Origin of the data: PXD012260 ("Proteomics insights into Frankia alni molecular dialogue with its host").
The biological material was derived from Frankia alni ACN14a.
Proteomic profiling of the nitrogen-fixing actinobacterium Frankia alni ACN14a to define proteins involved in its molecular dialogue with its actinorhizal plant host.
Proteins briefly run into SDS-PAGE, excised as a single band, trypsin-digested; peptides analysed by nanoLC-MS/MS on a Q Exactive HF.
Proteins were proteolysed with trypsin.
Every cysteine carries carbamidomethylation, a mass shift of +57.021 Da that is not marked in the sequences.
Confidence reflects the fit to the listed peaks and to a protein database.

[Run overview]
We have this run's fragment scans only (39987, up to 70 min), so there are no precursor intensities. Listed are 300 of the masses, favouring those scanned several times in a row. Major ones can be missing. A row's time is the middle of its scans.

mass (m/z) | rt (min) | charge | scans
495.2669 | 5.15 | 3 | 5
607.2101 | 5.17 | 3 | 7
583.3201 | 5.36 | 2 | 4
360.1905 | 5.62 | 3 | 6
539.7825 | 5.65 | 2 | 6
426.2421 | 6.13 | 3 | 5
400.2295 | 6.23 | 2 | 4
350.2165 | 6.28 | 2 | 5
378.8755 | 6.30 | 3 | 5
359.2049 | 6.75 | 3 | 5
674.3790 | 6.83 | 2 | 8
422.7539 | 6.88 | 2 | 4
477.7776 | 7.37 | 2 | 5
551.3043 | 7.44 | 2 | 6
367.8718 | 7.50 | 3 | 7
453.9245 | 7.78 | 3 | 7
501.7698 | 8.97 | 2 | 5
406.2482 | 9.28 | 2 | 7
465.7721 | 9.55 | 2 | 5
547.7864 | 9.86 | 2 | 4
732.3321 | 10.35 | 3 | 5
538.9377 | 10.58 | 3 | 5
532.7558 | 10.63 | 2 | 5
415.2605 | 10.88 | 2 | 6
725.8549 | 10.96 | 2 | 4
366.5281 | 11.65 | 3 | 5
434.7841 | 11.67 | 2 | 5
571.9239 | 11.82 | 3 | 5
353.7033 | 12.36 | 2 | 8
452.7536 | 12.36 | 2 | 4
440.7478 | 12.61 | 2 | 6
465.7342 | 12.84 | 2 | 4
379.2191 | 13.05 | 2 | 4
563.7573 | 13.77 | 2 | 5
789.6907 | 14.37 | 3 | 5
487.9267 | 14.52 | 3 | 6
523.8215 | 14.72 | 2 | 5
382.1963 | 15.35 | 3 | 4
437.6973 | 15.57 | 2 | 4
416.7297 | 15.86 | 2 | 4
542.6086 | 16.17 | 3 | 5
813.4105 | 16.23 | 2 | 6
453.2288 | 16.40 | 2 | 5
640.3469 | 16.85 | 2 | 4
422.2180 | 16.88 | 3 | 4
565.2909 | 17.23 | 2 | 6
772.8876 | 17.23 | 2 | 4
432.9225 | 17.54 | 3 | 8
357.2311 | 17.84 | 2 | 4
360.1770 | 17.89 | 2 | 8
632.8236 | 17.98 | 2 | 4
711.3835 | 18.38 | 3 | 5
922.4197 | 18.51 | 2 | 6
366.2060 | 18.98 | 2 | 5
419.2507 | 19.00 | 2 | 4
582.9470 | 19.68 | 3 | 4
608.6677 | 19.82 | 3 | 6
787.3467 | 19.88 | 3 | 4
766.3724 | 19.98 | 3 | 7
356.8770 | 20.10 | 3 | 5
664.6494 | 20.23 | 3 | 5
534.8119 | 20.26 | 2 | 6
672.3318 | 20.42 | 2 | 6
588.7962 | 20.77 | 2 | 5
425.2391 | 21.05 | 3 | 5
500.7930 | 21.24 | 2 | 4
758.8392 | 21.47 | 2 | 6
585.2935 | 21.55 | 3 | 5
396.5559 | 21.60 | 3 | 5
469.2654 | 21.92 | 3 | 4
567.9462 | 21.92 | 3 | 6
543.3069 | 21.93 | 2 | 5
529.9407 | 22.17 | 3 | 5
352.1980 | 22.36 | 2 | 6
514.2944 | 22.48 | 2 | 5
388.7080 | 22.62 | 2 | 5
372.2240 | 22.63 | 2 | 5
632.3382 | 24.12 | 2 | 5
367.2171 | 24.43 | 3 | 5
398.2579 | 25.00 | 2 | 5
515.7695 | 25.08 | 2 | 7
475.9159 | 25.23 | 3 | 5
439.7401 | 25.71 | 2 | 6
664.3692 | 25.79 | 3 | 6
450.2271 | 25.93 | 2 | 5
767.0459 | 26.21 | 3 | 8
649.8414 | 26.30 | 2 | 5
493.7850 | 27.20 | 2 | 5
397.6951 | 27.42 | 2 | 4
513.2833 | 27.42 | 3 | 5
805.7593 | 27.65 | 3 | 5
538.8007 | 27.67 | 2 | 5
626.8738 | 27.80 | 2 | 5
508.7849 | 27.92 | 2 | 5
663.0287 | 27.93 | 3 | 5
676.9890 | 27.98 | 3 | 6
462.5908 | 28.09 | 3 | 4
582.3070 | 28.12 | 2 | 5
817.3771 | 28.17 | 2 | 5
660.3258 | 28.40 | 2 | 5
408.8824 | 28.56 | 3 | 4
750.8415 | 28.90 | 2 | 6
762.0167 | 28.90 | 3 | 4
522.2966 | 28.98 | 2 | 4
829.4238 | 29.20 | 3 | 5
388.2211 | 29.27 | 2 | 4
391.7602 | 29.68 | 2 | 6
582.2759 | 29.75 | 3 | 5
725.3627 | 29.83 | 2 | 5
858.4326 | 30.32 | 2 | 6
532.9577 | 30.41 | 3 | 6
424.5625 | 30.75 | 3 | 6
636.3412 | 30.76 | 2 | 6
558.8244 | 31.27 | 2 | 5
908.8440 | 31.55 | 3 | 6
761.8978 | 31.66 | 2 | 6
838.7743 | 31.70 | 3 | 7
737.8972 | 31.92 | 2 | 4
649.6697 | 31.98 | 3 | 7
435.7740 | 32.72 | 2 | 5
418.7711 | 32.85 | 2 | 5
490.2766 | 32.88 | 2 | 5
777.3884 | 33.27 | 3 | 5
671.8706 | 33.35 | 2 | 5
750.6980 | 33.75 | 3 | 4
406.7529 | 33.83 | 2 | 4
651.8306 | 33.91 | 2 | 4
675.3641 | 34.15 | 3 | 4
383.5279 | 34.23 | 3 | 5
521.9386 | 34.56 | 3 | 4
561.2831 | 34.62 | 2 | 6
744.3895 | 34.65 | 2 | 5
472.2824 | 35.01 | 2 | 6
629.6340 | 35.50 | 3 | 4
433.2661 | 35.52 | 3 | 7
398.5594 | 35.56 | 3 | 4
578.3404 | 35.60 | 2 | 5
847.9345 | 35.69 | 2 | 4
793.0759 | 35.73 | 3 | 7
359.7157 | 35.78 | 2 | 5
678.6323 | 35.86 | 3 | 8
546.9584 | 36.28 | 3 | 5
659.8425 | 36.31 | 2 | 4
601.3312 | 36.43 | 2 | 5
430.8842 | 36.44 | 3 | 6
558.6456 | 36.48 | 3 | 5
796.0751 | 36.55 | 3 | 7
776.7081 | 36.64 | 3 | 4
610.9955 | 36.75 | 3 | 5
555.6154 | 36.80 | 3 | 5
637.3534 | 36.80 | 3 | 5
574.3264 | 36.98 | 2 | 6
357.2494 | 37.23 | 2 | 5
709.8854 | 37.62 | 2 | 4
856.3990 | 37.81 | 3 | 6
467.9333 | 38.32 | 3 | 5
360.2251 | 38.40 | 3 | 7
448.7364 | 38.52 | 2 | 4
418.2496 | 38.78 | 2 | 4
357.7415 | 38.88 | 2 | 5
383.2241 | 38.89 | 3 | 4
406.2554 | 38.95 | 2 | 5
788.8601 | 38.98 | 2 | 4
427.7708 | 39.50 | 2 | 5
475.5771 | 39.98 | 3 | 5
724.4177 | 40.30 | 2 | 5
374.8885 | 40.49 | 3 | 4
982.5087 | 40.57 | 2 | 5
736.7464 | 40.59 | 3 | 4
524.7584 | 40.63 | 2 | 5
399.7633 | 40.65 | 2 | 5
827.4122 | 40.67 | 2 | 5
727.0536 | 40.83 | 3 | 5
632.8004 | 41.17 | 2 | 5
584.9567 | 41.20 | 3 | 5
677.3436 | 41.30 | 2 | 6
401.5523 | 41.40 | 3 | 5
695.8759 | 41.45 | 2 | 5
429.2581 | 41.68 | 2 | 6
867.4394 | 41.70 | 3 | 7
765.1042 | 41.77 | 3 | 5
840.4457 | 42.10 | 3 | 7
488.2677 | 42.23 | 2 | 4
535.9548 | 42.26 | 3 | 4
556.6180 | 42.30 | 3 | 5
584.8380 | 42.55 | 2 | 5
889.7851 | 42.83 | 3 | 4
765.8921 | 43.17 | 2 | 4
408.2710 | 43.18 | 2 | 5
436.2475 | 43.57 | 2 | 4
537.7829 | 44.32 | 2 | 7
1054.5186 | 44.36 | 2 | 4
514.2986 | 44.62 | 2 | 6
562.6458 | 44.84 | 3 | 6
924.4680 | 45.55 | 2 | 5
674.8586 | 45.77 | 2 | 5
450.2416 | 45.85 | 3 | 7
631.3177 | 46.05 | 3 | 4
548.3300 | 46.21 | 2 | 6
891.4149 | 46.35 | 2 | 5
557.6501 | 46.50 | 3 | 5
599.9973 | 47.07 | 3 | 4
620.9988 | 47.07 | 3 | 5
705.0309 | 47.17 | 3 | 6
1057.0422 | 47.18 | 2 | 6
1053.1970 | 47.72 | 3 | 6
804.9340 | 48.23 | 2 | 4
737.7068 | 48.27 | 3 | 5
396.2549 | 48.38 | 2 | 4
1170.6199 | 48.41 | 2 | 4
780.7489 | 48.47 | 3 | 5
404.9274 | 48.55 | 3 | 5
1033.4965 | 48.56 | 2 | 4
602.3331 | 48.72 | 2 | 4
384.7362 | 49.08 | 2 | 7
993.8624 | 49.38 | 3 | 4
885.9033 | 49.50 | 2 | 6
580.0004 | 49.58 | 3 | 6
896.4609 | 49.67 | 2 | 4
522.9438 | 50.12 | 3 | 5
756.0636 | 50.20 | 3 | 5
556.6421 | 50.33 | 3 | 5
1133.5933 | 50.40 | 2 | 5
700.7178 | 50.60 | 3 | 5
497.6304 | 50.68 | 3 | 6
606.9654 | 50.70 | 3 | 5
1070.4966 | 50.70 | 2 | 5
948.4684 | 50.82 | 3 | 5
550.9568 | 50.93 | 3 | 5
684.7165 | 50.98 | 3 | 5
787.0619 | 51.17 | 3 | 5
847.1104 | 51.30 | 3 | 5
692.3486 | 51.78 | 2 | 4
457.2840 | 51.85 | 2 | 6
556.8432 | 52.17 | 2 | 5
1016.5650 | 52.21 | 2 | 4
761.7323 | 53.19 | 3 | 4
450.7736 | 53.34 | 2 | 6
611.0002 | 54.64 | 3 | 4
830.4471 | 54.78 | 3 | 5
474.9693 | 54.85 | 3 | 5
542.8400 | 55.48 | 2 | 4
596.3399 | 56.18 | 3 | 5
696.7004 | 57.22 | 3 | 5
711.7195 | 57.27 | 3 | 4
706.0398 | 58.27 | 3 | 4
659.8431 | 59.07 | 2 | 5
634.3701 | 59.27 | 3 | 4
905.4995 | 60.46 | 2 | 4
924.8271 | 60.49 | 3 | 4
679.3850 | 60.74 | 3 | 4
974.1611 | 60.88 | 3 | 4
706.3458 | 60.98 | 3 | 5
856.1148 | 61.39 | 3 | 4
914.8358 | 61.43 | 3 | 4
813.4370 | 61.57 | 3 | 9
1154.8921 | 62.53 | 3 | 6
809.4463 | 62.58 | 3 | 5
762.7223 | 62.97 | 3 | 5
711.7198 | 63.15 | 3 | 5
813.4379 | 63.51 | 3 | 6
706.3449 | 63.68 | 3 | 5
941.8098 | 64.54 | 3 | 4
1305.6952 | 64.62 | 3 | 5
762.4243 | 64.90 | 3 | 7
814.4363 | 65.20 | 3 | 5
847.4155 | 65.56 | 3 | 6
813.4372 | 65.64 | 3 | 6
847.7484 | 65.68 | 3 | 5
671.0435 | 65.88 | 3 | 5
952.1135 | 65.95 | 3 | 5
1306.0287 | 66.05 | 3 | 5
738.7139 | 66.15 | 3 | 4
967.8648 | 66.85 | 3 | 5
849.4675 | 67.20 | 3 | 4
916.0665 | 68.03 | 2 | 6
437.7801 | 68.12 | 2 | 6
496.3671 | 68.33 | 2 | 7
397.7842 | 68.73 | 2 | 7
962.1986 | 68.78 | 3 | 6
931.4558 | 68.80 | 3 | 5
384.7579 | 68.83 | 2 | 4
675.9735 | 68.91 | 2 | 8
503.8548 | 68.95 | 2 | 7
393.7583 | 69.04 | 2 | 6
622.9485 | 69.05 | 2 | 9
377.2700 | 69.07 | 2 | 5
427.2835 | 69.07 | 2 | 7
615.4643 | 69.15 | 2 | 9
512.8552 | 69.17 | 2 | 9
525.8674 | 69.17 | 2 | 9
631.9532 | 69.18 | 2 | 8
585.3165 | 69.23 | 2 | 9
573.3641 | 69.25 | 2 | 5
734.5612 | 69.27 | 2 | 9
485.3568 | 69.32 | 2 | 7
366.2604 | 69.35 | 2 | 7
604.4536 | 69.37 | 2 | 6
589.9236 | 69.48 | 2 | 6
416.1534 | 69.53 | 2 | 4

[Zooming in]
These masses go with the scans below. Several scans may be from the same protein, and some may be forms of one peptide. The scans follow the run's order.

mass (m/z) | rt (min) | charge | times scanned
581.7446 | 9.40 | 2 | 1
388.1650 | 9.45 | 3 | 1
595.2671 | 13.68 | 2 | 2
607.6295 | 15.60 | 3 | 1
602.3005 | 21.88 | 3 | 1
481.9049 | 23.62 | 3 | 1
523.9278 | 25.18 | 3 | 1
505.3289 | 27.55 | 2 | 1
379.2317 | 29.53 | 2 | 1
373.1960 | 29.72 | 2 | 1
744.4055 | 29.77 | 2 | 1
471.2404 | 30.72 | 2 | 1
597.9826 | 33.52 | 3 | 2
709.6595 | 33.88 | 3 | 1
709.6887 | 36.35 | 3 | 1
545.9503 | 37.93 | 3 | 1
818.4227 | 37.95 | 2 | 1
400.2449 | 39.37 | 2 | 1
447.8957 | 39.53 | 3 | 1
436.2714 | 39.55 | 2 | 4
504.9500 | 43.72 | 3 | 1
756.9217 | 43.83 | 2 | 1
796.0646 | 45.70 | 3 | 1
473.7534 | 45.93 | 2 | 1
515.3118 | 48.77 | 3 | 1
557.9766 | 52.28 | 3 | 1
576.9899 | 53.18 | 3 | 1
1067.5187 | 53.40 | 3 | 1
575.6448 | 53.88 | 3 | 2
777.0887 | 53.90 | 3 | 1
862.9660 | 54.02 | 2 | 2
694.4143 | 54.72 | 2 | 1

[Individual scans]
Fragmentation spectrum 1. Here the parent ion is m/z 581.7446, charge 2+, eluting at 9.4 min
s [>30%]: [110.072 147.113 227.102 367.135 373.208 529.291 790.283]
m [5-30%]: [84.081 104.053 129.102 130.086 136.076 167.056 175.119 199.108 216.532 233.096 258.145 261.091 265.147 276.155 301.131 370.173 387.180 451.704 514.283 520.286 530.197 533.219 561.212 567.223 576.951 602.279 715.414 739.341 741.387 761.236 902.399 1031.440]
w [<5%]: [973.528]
Matches:
  MEYHNDPEK | 99%
Ion assignments:
imm(K-17)	84.08
imm(M)	104.05
imm(H)	110.07
y1-18	129.10
y1-17	130.09
imm(Y)	136.08
y1	147.11
int(PE-28)	199.11
int(PE)	227.10
a2	233.10
y2-18	258.15
b2	261.09
y2	276.16
int(YH)	301.13
int(HND)	367.14
y6^2+	370.17
y3	373.21
y7^2+	451.70
int(YHND)	530.20
a4	533.22
b4	561.21
y5	602.28
y6	739.34
b6	790.28
y7	902.40
y8	1031.44

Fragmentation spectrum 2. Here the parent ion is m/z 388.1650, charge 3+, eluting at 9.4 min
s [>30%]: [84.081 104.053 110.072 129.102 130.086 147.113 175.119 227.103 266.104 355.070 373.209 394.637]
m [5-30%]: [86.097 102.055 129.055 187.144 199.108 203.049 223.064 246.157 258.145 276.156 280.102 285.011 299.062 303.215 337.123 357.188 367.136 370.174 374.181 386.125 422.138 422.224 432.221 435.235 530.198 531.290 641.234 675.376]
The same neutral mass as scan 1, in a different charge state and at about the same time. Shared peaks include that scan's y1, y2, y3 and y6^2+.
Matches:
  MEYHNDPEK | 99%
Ion assignments:
imm(K-17)	84.08
imm(E)	102.06
imm(M)	104.05
imm(H)	110.07
y1-18	129.10
y1-17	130.09
y1	147.11
y2-18	258.15
y2	276.16
int(HND)	367.14
y6^2+	370.17
y3	373.21
int(YHND)	530.20

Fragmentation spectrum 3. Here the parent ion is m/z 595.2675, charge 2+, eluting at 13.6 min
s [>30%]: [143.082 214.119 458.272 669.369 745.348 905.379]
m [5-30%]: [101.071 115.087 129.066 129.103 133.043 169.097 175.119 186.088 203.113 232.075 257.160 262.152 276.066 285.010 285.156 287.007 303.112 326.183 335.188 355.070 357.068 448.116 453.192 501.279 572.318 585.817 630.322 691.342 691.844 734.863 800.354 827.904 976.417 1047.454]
Matches:
  AAAACDGDPSVR | 99%
Ion assignments:
a2	115.09
imm(C(cam))	133.04
b2	143.08
y1	175.12
b3	214.12
int(AC)	232.08
y2-17	257.16
int(CD)	276.07
b4	285.16
int(AAC)	303.11
int(CDGD)	448.12
y8^2+	453.19
y4	458.27
y6	630.32
y7	745.35
y8	905.38
y9	976.42
y10	1047.45

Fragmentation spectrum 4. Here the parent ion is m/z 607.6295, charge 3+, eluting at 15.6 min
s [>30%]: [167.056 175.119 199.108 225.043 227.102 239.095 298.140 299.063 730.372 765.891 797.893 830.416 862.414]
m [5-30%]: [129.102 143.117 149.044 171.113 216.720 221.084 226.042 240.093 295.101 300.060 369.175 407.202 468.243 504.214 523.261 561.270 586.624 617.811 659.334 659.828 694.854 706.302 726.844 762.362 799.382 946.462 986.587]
Matches:
  PEAAAM(+15.99)LGEPSRHPADR | 99%
Ion assignments:
int(LG-28)	143.12
int(LG)	171.11
y1	175.12
a2	199.11
b2	227.10
b3	298.14
b4	369.18
y8^2+	468.24
y10^2+	561.27
y11^2+	617.81
y13-64^2+	694.85
y13^2+	726.84
y14-64^2+	730.37
y14^2+	762.36
y15-64^2+	765.89
y15^2+	797.89
y16-64^2+	830.42
y16^2+	862.41

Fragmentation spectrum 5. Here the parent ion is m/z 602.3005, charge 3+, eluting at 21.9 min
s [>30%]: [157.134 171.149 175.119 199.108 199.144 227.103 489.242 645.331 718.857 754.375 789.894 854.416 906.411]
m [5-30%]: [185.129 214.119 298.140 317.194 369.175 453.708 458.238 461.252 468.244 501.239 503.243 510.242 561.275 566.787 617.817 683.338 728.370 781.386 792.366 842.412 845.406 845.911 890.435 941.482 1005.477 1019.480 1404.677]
Against scan 4, this peptide measures about 15.99 Da lighter. Recurring here: that scan's b2, b3, b4, y1, y8^2+, y10^2+ and y11^2+. Shifted by that mass, divided by the ion's charge: that scan's y13^2+ to 718.86, y14^2+ to 754.38, y15^2+ to 789.89, y16^2+ to 854.42.
Matches:
  PEAAAMLGEPSRHPADR | 90%
Ion assignments:
y1	175.12
a2	199.11
int(AAA)	214.12
b2	227.10
b3	298.14
b4	369.18
y4	458.24
y8^2+	468.24
y10^2+	561.28
y11^2+	617.82
y12^2+	683.34
y13^2+	718.86
y14^2+	754.38
y15-17^2+	781.39
y15^2+	789.89
y16-18^2+	845.41
y16-18^2+ isotope	845.91
y16^2+	854.42
Probable second peptide in the scan: VVVNM(+15.99)GVGDAAR [z=2] - b2 199.14, y3 317.19, y5 489.24, y7 645.33, y8 792.37, y9 906.41, y10 1005.48

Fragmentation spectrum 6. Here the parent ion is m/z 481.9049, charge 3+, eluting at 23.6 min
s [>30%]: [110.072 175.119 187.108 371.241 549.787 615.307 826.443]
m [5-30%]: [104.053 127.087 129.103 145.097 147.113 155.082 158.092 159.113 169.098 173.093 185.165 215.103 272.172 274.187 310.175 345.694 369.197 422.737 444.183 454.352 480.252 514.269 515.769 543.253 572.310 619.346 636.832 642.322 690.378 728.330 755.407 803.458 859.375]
Matches:
  DVMAAGEQRDPVR | 99%
Ion assignments:
imm(M)	104.05
y1-17	158.09
y1	175.12
a2	187.11
b2	215.10
y2	274.19
y3	371.24
y9^2+	514.27
y10^2+	549.79
y11^2+	615.31
Probable second peptide in the scan: GRDDVVLAHLGHR [z=3] - y3 369.20, b4 444.18, b5 543.25, y5 619.35, b6 642.32, y6 690.38, b7 755.41, b8 826.44

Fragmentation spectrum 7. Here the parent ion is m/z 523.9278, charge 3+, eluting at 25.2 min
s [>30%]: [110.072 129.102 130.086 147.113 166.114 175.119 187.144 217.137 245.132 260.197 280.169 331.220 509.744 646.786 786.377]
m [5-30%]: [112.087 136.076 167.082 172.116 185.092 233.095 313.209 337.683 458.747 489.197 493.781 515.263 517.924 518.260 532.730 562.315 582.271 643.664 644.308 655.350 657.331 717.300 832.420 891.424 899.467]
Matches:
  EMADHGDRIGVEIK | 90%
Ion assignments:
imm(H)	110.07
imm(R-17)	112.09
y1-18	129.10
y1-17	130.09
y1	147.11
a2	233.10
y2	260.20
y9^2+	493.78
prec-18^3+	517.92
prec-17^3+	518.26
b10-18^2+	532.73
y10^2+	562.32
b11-18^2+	582.27
b12-18^2+	646.79
y12^2+	655.35

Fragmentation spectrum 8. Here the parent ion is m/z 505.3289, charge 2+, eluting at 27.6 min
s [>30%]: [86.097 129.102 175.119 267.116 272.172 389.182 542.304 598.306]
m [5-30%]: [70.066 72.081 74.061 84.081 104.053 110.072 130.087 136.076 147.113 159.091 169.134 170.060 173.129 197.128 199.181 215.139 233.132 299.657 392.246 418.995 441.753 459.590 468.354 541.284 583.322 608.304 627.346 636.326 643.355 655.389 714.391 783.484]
Matches:
  LLKLPAAQR | 99%
Ion assignments:
imm(P)	70.07
imm(K-17)	84.08
imm(L/I)	86.10
y1	175.12
a2	199.18
y7^2+	392.25
b4	468.35
y5	542.30
y6	655.39
y7	783.48

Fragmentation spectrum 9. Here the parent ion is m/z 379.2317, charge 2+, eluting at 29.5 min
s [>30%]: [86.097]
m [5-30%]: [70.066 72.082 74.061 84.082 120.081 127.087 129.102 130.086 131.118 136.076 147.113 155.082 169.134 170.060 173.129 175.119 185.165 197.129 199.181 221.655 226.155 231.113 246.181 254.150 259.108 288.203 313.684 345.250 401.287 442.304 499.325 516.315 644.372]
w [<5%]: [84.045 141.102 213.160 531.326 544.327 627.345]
Matches:
  IAGDILR | 90%
  LAGVELR | 5%
Ion assignments under the best match:
imm(L/I)	86.10
y1	175.12
y2	288.20
y6-18^2+	313.68
y3	401.29
y4	516.32
y6-17	627.35
y6	644.37

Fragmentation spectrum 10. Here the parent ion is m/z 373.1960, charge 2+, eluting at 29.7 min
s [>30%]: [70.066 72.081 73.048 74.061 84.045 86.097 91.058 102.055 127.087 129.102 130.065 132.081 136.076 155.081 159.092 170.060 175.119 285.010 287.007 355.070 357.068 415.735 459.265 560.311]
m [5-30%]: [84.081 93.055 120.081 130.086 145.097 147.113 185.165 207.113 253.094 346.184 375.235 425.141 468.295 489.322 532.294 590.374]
Matches:
  DGDLLGR | 60%
Ion assignments:
imm(L/I)	86.10
y1	175.12

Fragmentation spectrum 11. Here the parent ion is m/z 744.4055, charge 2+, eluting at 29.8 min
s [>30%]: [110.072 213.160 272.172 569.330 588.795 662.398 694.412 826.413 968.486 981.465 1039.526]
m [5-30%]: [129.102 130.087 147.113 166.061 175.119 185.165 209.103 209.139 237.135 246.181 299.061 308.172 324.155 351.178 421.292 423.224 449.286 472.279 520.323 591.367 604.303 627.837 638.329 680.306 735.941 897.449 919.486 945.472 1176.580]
Matches:
  LVVHAAAPCPPEVK | 99%
Ion assignments:
imm(H)	110.07
y1-18	129.10
y1-17	130.09
y1	147.11
a2	185.17
int(HA)	209.10
int(VH-28)	209.14
b2	213.16
int(VH)	237.14
y2	246.18
int(VHA)	308.17
int(PPE)	324.16
int(HAAA)	351.18
a4	421.29
int(PPEV)	423.22
b4	449.29
y4	472.28
b5	520.32
y5	569.33
y11^2+	588.80
b6	591.37
y12^2+	638.33
b7	662.40
int(PCPPEV)	680.31
y7	826.41
y8	897.45
b9	919.49
y9	968.49
y10	1039.53
y11	1176.58

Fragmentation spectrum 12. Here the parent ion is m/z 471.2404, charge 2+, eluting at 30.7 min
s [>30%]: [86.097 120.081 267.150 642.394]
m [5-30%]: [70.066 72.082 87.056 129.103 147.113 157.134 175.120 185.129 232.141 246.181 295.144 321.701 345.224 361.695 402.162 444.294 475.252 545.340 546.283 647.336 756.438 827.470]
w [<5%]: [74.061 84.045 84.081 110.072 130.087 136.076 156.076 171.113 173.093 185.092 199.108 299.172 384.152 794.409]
Matches:
  FFTAGGDVK | 99%
Ion assignments:
imm(V)	72.08
imm(T)	74.06
imm(K-17)	84.08
imm(F)	120.08
y1-18	129.10
y1-17	130.09
y1	147.11
int(TA)	173.09
y2	246.18
a2	267.15
b2	295.14
y5	475.25
y6	546.28
y7	647.34
y8	794.41
Probable second peptide in the scan: IANPTVLGR [z=2] - y1 175.12, b2 185.13, y2 232.14, b3 299.17, y3 345.22, y4 444.29, y5 545.34, y6 642.39, y7 756.44, y8 827.47

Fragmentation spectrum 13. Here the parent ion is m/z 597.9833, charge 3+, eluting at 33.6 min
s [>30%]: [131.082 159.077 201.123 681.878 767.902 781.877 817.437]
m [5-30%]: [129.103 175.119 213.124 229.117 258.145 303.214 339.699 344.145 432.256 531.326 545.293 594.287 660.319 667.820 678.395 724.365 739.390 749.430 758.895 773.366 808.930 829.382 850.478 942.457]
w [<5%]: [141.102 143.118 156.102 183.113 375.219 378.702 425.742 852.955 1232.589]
Matches:
  SAVGDGREGITAFVEKR | 99%
Ion assignments:
a2	131.08
b2	159.08
y1	175.12
int(VE-28)	201.12
int(VE)	229.12
b3	258.15
y2	303.21
y5^2+	339.70
y6^2+	375.22
y7^2+	425.74
y3	432.26
y4	531.33
y15^3+	545.29
y5	678.40
y12^2+	681.88
y13^2+	739.39
y6	749.43
y14-18^2+	758.90
y14^2+	767.90
y15-17^2+	808.93
y15^2+	817.44
b9	829.38
y7	850.48
y16^2+	852.96
b10	942.46

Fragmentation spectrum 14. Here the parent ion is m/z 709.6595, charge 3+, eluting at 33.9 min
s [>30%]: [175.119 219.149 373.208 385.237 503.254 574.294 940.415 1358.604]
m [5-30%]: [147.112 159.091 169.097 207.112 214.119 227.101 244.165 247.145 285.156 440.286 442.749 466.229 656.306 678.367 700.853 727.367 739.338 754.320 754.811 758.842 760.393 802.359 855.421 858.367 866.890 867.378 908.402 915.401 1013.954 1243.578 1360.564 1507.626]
Matches:
  VFFESPTRMEYHNDPEK at M+1 | 99%
Ion assignments:
y1	147.11
a2	219.15
b2	247.15
y3	373.21
y6	739.34
y12^2+	758.84
y13^2+	802.36
y14-17^2+	858.37
y14^2+	866.89
y15^2+	940.42
y16^2+	1013.95

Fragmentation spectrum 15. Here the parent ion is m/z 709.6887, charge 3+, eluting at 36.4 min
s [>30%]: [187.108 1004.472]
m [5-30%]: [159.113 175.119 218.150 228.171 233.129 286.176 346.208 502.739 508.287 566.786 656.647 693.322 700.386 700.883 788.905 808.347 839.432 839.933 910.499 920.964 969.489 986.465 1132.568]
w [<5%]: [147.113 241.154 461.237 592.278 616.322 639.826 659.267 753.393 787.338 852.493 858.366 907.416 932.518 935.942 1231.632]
Matches: no peptide assigned

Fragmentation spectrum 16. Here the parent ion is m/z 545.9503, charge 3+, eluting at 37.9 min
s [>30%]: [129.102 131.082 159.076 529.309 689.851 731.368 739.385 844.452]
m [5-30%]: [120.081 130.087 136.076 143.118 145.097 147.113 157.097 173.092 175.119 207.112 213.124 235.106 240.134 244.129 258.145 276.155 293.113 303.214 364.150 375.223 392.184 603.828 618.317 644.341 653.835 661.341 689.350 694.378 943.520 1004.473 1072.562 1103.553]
Relative to scan 13, the neutral mass is about 156.10 Da lighter. Recurring here: scan 13's b2 and b3. Shifted by that mass, divided by the ion's charge: that scan's y2 to 147.11 (y1 here), y3 to 276.16 (y2 here), y4 to 375.22 (y3 here), y7 to 694.38 (y6 here), y12^2+ to 603.83 (y11^2+ here).
Matches:
  SAVGDGREGITAFVEK | 99%
Ion assignments:
imm(F)	120.08
y1-18	129.10
y1-17	130.09
a2	131.08
int(TA-28)	145.10
y1	147.11
b2	159.08
int(TA)	173.09
b3-18	240.13
b3	258.15
y2	276.16
y3	375.22
y11^2+	603.83
y12^2+	661.34
y13^2+	689.85
y6	694.38
y14^2+	739.39
Probable second peptide in the scan: GVTAAYEVLSDPEKR [z=3] - b2 157.10, y1 175.12, y2 303.21, y4 529.31, y5 644.34, y6 731.37, y7 844.45, y8 943.52, y9 1072.56

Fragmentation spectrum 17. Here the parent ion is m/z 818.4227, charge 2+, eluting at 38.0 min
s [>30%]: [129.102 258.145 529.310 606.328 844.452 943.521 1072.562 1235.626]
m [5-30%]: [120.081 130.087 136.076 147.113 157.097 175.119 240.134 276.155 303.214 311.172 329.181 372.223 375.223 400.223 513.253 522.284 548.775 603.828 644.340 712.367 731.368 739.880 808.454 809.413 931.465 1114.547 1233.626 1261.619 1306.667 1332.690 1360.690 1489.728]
The same neutral mass as scan 16, at another charge and at about the same time. Recurring here: scan 16's b3, y1, y2, y3 and y11^2+.
Matches:
  SAVGDGREGITAFVEK | 90%
Ion assignments:
imm(F)	120.08
y1-18	129.10
y1-17	130.09
y1	147.11
b3-18	240.13
b3	258.15
y2	276.16
y3	375.22
b11-18^2+	513.25
b12-18^2+	548.78
y11^2+	603.83
prec-18^2+	809.41
b12	1114.55
a13	1233.63
b13	1261.62
a14	1332.69
b14	1360.69
b15	1489.73
Probable second peptide in the scan: GVTAAYEVLSDPEKR [z=2] - b2 157.10, y1 175.12, y2 303.21, b4 329.18, y4 529.31, y5 644.34, y6 731.37, y7 844.45, y8 943.52, y9 1072.56, y10 1235.63, y11 1306.67

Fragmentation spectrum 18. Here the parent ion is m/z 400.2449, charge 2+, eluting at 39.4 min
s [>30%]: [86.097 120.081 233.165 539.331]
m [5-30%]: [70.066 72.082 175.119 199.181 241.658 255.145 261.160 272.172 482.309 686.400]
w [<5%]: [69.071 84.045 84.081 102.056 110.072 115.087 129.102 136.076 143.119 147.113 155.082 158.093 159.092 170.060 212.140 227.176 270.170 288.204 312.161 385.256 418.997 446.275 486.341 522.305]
Matches:
  IFGPLPR | 99%
Ion assignments:
imm(P)	70.07
imm(L/I)	86.10
imm(F)	120.08
int(GP)	155.08
y1-17	158.09
y1	175.12
a2	233.17
y4^2+	241.66
y2-17	255.15
b2	261.16
y5^2+	270.17
y2	272.17
y3	385.26
y4	482.31
y5-17	522.31
y5	539.33
y6	686.40

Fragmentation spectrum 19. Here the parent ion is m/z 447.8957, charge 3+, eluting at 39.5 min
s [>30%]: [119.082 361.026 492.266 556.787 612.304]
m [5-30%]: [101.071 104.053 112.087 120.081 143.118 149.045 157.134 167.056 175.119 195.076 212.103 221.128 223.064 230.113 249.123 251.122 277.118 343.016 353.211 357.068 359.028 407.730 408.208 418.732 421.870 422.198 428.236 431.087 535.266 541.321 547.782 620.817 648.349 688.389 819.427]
Matches:
  TQEFMFLNRR | 99%
Ion assignments:
imm(Q)	101.07
imm(M)	104.05
imm(R-17)	112.09
imm(F)	120.08
y1	175.12
b2-18	212.10
b2	230.11
int(EF-28)	249.12
int(EF)	277.12
y5^2+	353.21
y6^2+	418.73
y3-17	428.24
y7^2+	492.27
y4-17	541.32
y8-18^2+	547.78
y8^2+	556.79
y9-17^2+	612.30
y9^2+	620.82
y5-17	688.39
y6-17	819.43

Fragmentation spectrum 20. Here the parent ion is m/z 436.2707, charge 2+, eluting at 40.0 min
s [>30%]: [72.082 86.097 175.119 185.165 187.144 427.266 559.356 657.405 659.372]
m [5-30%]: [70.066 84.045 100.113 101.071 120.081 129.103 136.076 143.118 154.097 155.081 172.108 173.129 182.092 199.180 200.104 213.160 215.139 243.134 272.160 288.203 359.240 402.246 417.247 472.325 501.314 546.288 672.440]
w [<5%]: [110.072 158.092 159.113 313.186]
Matches:
  QALSLALR | 95%
Ion assignments:
imm(Q-17)	84.05
imm(L/I)	86.10
a1	101.07
y1-17	158.09
a2	172.11
y1	175.12
b2-18	182.09
b2	200.10
y2	288.20
b3	313.19
y3	359.24
prec-18^2+	427.27
y4	472.33
y5	559.36
y6	672.44
Probable second peptide in the scan: TLGVVGLGR [z=2] - b2 215.14, b3 272.16, y4 402.25, y5 501.31, y7 657.41

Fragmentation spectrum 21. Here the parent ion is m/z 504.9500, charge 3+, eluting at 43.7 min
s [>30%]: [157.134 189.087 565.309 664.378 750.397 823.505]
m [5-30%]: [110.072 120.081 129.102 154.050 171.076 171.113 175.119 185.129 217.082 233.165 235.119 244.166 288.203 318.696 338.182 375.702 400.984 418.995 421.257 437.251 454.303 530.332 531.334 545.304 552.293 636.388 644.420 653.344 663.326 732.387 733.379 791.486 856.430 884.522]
Matches:
  VTHVQVVPTMFVR | 99%
Ion assignments:
imm(H)	110.07
imm(F)	120.08
y1	175.12
b3	338.18
y6^2+	375.70
y3	421.26
b4	437.25
y4	552.29
b5	565.31
y5	653.34
b6	664.38
y6-18	732.39
y6	750.40

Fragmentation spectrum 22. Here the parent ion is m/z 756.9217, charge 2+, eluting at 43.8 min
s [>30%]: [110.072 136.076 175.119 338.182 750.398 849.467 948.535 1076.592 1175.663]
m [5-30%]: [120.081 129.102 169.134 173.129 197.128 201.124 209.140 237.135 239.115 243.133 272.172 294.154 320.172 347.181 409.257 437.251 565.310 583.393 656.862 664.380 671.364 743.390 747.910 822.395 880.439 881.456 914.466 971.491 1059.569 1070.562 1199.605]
The same neutral mass as scan 21, at another charge and at about the same time. Recurring here: scan 21's b3, b4, b5, b6, y1 and y6.
Matches:
  VTHVQVVPTMFVR | 99%
Ion assignments:
imm(H)	110.07
imm(F)	120.08
int(VP-28)	169.13
a2	173.13
y1	175.12
int(VP)	197.13
b2	201.12
int(HV-28)	209.14
int(HV)	237.14
int(TH)	239.12
b3-18	320.17
b3	338.18
a4	409.26
b4	437.25
b5	565.31
y11^2+	656.86
b6	664.38
prec-18^2+	747.91
y6	750.40
y7	849.47
y8	948.54
y9-17	1059.57
y9	1076.59
y10	1175.66

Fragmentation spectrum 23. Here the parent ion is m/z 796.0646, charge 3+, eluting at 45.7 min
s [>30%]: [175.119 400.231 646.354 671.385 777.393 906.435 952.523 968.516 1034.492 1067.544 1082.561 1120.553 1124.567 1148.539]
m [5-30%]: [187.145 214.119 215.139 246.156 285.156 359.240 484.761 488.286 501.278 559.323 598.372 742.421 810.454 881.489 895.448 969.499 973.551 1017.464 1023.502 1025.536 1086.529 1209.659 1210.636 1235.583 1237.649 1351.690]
Matches:
  ITLNRPDAAN(+0.98)GLNQEMSAELAR at M+1 | 90%
Ion assignments:
y1	175.12
a2	187.15
b2	215.14
y2	246.16
int(GLN)	285.16
y3	359.24
y4	488.29
y5	559.32
b5	598.37
y6	646.35
y7	777.39
b7	810.45
b8	881.49
y8	906.44
b9	952.52
y9-17	1017.46
y9	1034.49
b10	1067.54
b11	1124.57
y10	1148.54
a12	1209.66
b12	1237.65
b13	1351.69

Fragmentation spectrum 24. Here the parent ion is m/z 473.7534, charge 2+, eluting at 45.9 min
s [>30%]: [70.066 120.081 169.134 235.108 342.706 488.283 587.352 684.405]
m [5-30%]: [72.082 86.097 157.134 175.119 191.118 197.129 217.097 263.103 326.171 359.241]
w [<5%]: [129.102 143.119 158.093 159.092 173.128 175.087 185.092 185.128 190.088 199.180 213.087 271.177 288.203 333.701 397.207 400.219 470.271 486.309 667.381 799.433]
Matches:
  FDPVEALR | 99%
Ion assignments:
imm(P)	70.07
imm(V)	72.08
imm(L/I)	86.10
imm(F)	120.08
int(AL-28)	157.13
y1-17	158.09
int(PV-28)	169.13
y1	175.12
int(DP-28)	185.09
int(AL)	185.13
int(PV)	197.13
int(DP)	213.09
a2	235.11
b2	263.10
y2-17	271.18
y2	288.20
int(PVE)	326.17
y6-18^2+	333.70
y6^2+	342.71
y3	359.24
int(PVEA)	397.21
y7^2+	400.22
y4-18	470.27
y4	488.28
y5	587.35
y6-17	667.38
y6	684.41
y7	799.43

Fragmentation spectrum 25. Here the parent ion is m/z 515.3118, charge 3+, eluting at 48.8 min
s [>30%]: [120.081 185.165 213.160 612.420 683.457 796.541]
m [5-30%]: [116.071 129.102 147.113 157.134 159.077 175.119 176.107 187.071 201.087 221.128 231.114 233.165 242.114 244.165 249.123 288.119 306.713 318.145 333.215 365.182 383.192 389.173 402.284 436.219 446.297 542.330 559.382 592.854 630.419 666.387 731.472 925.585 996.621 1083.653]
Matches:
  VLFTSAELAPIVKR | 99%
Ion assignments:
imm(F)	120.08
int(SA)	159.08
y1	175.12
a2	185.17
int(AE)	201.09
b2	213.16
int(FT-28)	221.13
int(FT-18)	231.11
int(FT)	249.12
int(SAE)	288.12
y5^2+	306.71
y3	402.28
y10^2+	542.33
y11^2+	592.85
y5	612.42
y12^2+	666.39
y6	683.46
y7	796.54
y8	925.59
y9	996.62
y10	1083.65
Probable second peptide in the scan: EGLTAIISVK [z=2] - y1 147.11, b2 187.07, y3 333.22, y4 446.30, y5 559.38, y6 630.42

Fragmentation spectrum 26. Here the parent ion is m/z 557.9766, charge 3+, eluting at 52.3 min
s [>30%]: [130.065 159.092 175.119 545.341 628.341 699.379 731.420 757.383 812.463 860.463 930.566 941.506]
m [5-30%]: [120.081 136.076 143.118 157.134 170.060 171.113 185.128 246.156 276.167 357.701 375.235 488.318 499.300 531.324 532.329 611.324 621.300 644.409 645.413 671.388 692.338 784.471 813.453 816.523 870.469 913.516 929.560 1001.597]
Matches:
  RLSAAEALEWGLVTR | 99%
Ion assignments:
int(GL-28)	143.12
int(AL-28)	157.13
imm(W)	159.09
int(GL)	171.11
y1	175.12
int(AL)	185.13
y2	276.17
y6-17^2+	357.70
y3	375.24
y4	488.32
b5	499.30
y5	545.34
b6	628.34
a7	671.39
b7	699.38
y6	731.42
a8	784.47
b8	812.46
y7	860.46
a9	913.52
b9	941.51

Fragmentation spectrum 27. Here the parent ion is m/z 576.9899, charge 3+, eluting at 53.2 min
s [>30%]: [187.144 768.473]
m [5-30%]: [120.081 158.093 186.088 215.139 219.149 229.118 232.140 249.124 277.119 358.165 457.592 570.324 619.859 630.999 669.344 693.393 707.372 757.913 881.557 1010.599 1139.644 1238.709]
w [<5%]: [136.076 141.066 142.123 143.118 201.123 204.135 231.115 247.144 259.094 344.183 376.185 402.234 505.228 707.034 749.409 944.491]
Matches:
  TIEFVEELPRLPTGK | 99%
Ion assignments:
imm(F)	120.08
a2	187.14
int(VE-28)	201.12
y2	204.14
b2	215.14
int(FV-28)	219.15
int(VE)	229.12
int(FV)	247.14
int(EF-28)	249.12
int(EE)	259.09
int(EF)	277.12
b3	344.18
int(EFV)	376.19
y4	402.23
int(EFVE)	505.23
y10^2+	570.32
y11^2+	619.86
y12^2+	693.39
y13^2+	757.91
y7	768.47
y8	881.56
y9	1010.60
y10	1139.64
y11	1238.71

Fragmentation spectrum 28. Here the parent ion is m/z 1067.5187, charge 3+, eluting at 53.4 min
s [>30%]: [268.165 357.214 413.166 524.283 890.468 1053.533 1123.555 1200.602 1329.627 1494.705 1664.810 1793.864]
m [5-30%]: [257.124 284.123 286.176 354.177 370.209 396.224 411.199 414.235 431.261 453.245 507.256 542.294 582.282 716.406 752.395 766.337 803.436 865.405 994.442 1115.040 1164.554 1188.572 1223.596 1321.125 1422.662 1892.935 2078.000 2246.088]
Matches:
  ATLAGQPDAEPAGQVEGIYMFYSSGTTGRPK at M+1 | 99%
Ion assignments:
int(AGQ)	257.12
b3-18	268.17
int(PDA)	284.12
b3	286.18
int(AGQP)	354.18
b4	357.21
int(LAGQ)	370.21
b5-18	396.22
int(PDAE)	413.17
b5	414.24
int(PAGQV)	453.25
b6-18	524.28
b6	542.29
y7	716.41
y8	803.44
y9	890.47
y10	1053.53
y21-17^2+	1115.04
y21^2+	1123.56
y11	1200.60
y23^2+	1223.60
y25-17^2+	1321.13
y25^2+	1329.63
y13	1494.71
y15	1664.81
y16	1793.86
y17	1892.94
y19	2078.00
y21	2246.09

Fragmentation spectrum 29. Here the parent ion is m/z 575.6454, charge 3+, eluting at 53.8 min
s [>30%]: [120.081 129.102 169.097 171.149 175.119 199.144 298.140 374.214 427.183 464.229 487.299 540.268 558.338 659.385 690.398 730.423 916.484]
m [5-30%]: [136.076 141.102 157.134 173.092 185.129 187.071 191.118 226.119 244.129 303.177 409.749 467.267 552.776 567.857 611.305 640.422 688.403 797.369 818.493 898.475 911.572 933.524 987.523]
Matches:
  VVPAEELAGEATALAQR | 99%
Ion assignments:
int(PA-28)	141.10
int(LA-28)	157.13
int(PA)	169.10
a2	171.15
int(AT)	173.09
y1	175.12
int(LA)	185.13
int(GE)	187.07
b2	199.14
int(ATA-18)	226.12
int(ATA)	244.13
int(PAE)	298.14
y2	303.18
y3	374.21
int(PAEE)	427.18
y4	487.30
int(PAEEL)	540.27
y5	558.34
int(PAEELA)	611.31
y6	659.39
y7	730.42
y9-18	898.48
y9	916.48
y10	987.52

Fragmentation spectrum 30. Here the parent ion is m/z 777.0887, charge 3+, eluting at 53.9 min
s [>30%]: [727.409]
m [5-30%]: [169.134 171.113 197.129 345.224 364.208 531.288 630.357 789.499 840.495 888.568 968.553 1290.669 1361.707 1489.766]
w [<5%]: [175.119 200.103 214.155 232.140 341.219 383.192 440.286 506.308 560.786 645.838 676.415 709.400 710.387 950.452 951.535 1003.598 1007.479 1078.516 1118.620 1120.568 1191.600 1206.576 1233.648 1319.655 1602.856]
Matches:
  AVIGVVHIVDDDGAQLPVGEIGR | 99%
Ion assignments:
int(PV-28)	169.13
b2	171.11
y1	175.12
int(PV)	197.13
int(AQ)	200.10
y2	232.14
b4	341.22
y3	345.22
y7^2+	364.21
int(PVGE)	383.19
b5	440.29
y5	531.29
y6	630.36
b13^2+	645.84
b7	676.42
y7-18	709.40
y7-17	710.39
y7	727.41
b8	789.50
y8	840.50
b9	888.57
y9	968.55
b10	1003.60
b11	1118.62
b12	1233.65
b13	1290.67
b14	1361.71
b15	1489.77
b16	1602.86

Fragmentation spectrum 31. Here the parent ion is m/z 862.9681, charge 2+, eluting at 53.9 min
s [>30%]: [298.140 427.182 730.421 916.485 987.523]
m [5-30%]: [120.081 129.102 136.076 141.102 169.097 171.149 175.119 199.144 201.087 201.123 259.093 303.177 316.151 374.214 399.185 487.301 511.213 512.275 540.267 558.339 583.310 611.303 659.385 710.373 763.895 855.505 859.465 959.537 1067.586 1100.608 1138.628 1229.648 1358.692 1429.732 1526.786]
The same neutral mass as scan 29, at another charge and at about the same time. The peaks in common include scan 29's y2, y3, y4, y5, y6, y7, y9 and y10.
Matches:
  VVPAEELAGEATALAQR | 90%
Ion assignments:
int(PA-28)	141.10
int(PA)	169.10
a2	171.15
y1	175.12
b2	199.14
int(AE)	201.09
int(EE)	259.09
int(PAE)	298.14
y2	303.18
y3	374.21
int(PAEE)	427.18
y4	487.30
int(PAEEL)	540.27
y5	558.34
int(PAEELA)	611.30
y6	659.39
y7	730.42
y15^2+	763.90
y8	859.47
y9	916.49
y10	987.52
y11	1100.61
y12	1229.65
y13	1358.69
y14	1429.73
y15	1526.79
Probable second peptide in the scan: VTDVTAAPDPLAALSQR [z=2] - b2 201.12, b3 316.15, y8 855.51, y10 1067.59, y11 1138.63

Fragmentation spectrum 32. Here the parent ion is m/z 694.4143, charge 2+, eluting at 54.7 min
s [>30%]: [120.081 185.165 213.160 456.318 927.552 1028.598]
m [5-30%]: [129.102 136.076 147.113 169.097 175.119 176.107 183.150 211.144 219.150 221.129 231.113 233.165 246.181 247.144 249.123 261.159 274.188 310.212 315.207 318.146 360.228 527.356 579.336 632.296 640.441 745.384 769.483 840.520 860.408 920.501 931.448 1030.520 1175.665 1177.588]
Against scan 25, the neutral mass is about 156.10 Da lighter. Shared peaks include that scan's b2. Shifted by that mass: that scan's y3 to 246.18 (y2 here), y5 to 456.32 (y4 here), y6 to 527.36 (y5 here), y7 to 640.44 (y6 here), y8 to 769.48 (y7 here).
Matches:
  VLFTSAELAPIVK | 99%
Ion assignments:
imm(F)	120.08
y1-18	129.10
y1	147.11
int(AP)	169.10
int(PI-28)	183.15
a2	185.17
int(PI)	211.14
b2	213.16
int(FT-28)	221.13
int(FT-18)	231.11
int(LF-28)	233.17
y2	246.18
int(FT)	249.12
int(LF)	261.16
int(PIV)	310.21
b3	360.23
y4	456.32
y5	527.36
y11-18^2+	579.34
y6	640.44
y7	769.48
y8	840.52
y9	927.55
y10	1028.60
y11	1175.67
Probable second peptide in the scan: LVFVADLADGDVR [z=2] - y1 175.12, y2 274.19, y6 632.30, y7 745.38, y8 860.41, y9 931.45, y10 1030.52, y11 1177.59

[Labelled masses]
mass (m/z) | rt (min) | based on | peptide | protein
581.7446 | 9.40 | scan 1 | MEYHNDPEK | Acyl-CoA synthetase, long-chain fatty acid:CoA ligase (Q0RQ81)
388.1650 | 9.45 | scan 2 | MEYHNDPEK | Acyl-CoA synthetase, long-chain fatty acid:CoA ligase (Q0RQ81)
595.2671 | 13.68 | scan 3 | AAAACDGDPSVR | Acyl-CoA hydratase (Q0RTM7)
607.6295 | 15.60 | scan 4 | PEAAAM(+15.99)LGEPSRHPADR | Acyl-CoA synthetase, long-chain fatty acid:CoA ligase (Q0RQ81)
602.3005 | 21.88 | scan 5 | PEAAAMLGEPSRHPADR | Acyl-CoA synthetase, long-chain fatty acid:CoA ligase (Q0RQ81)
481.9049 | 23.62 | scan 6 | DVMAAGEQRDPVR | ATP/GTP binding protein (Q0RQ14)
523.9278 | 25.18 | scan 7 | EMADHGDRIGVEIK | Acyl-CoA hydratase (Q0RTM7)
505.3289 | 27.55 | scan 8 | LLKLPAAQR | Acyl-CoA synthetase, long-chain fatty acid:CoA ligase (Q0RQ81)
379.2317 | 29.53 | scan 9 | IAGDILR | ATP/GTP binding protein (Q0RQ14)
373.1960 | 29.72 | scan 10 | DGDLLGR (uncertain) | ATP/GTP binding protein (Q0RQ14), if the peptide is right
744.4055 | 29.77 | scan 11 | LVVHAAAPCPPEVK | Acyl-CoA synthetase, long-chain fatty acid:CoA ligase (Q0RQ81)
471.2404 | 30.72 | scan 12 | FFTAGGDVK | Acyl-CoA hydratase (Q0RTM7)
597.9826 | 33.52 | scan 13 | SAVGDGREGITAFVEKR | Acyl-CoA hydratase (Q0RTM7)
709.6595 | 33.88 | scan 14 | VFFESPTRMEYHNDPEK at M+1 | Acyl-CoA synthetase, long-chain fatty acid:CoA ligase (Q0RQ81)
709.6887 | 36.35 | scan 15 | unassigned | -
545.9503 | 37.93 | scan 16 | SAVGDGREGITAFVEK | Acyl-CoA hydratase (Q0RTM7)
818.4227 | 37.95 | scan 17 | SAVGDGREGITAFVEK | Acyl-CoA hydratase (Q0RTM7)
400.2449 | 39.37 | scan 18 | IFGPLPR | Membrane protein containing CBS domain (Q0RP73)
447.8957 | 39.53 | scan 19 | TQEFMFLNRR | Acyl-CoA hydratase (Q0RTM7)
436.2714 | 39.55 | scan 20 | QALSLALR | Membrane protein containing CBS domain (Q0RP73)
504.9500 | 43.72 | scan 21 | VTHVQVVPTMFVR | Acyl-CoA synthetase, long-chain fatty acid:CoA ligase (Q0RQ81)
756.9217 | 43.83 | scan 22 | VTHVQVVPTMFVR | Acyl-CoA synthetase, long-chain fatty acid:CoA ligase (Q0RQ81)
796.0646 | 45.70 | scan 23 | ITLNRPDAAN(+0.98)GLNQEMSAELAR at M+1 | Acyl-CoA hydratase (Q0RTM7)
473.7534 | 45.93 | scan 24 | FDPVEALR | Acyl-CoA synthetase, long-chain fatty acid:CoA ligase (Q0RQ81)
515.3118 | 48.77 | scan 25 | VLFTSAELAPIVKR | Acyl-CoA synthetase, long-chain fatty acid:CoA ligase (Q0RQ81)
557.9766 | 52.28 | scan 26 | RLSAAEALEWGLVTR | Acyl-CoA hydratase (Q0RTM7)
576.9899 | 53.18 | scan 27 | TIEFVEELPRLPTGK | Acyl-CoA synthetase, long-chain fatty acid:CoA ligase (Q0RQ81)
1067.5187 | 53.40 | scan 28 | ATLAGQPDAEPAGQVEGIYMFYSSGTTGRPK at M+1 | Acyl-CoA synthetase, long-chain fatty acid:CoA ligase (Q0RQ81)
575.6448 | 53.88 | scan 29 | VVPAEELAGEATALAQR | Acyl-CoA hydratase (Q0RTM7)
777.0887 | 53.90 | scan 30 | AVIGVVHIVDDDGAQLPVGEIGR | Acyl-CoA synthetase, long-chain fatty acid:CoA ligase (Q0RQ81)
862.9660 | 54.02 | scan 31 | VVPAEELAGEATALAQR | Acyl-CoA hydratase (Q0RTM7)
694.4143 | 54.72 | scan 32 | VLFTSAELAPIVK | Acyl-CoA synthetase, long-chain fatty acid:CoA ligase (Q0RQ81)

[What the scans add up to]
- Scans 1, 2, 4, 5, 8, 11, 14, 21, 22, 24, 25, 27, 28, 30 and 32: 12 peptides of Acyl-CoA synthetase, long-chain fatty acid:CoA ligase (FRAAL1640, Q0RQ81). These scans cover residues 2-18, 104-117, 147-177, 241-248, 255-276, 286-299, 340-379 and 489-503 of its 515 residues.
- Scans 3, 7, 12, 13, 16, 17, 19, 23, 26, 29 and 31: 9 peptides of Acyl-CoA hydratase (FRAAL0396, Q0RTM7). These scans cover residues 19-52, 62-84, 162-202 and 240-256 of its 261 residues.
- Scans 6 and 9: 2 peptides of ATP/GTP binding protein (FRAAL1710, Q0RQ14). These scans cover residues 42-48 and 204-216 of its 417 residues. Scan 10 may belong here too.
- Scans 18 and 20: 2 peptides of Membrane protein containing CBS domain (FRAAL2011, Q0RP73). These scans cover residues 163-169 and 248-255 of its 477 residues.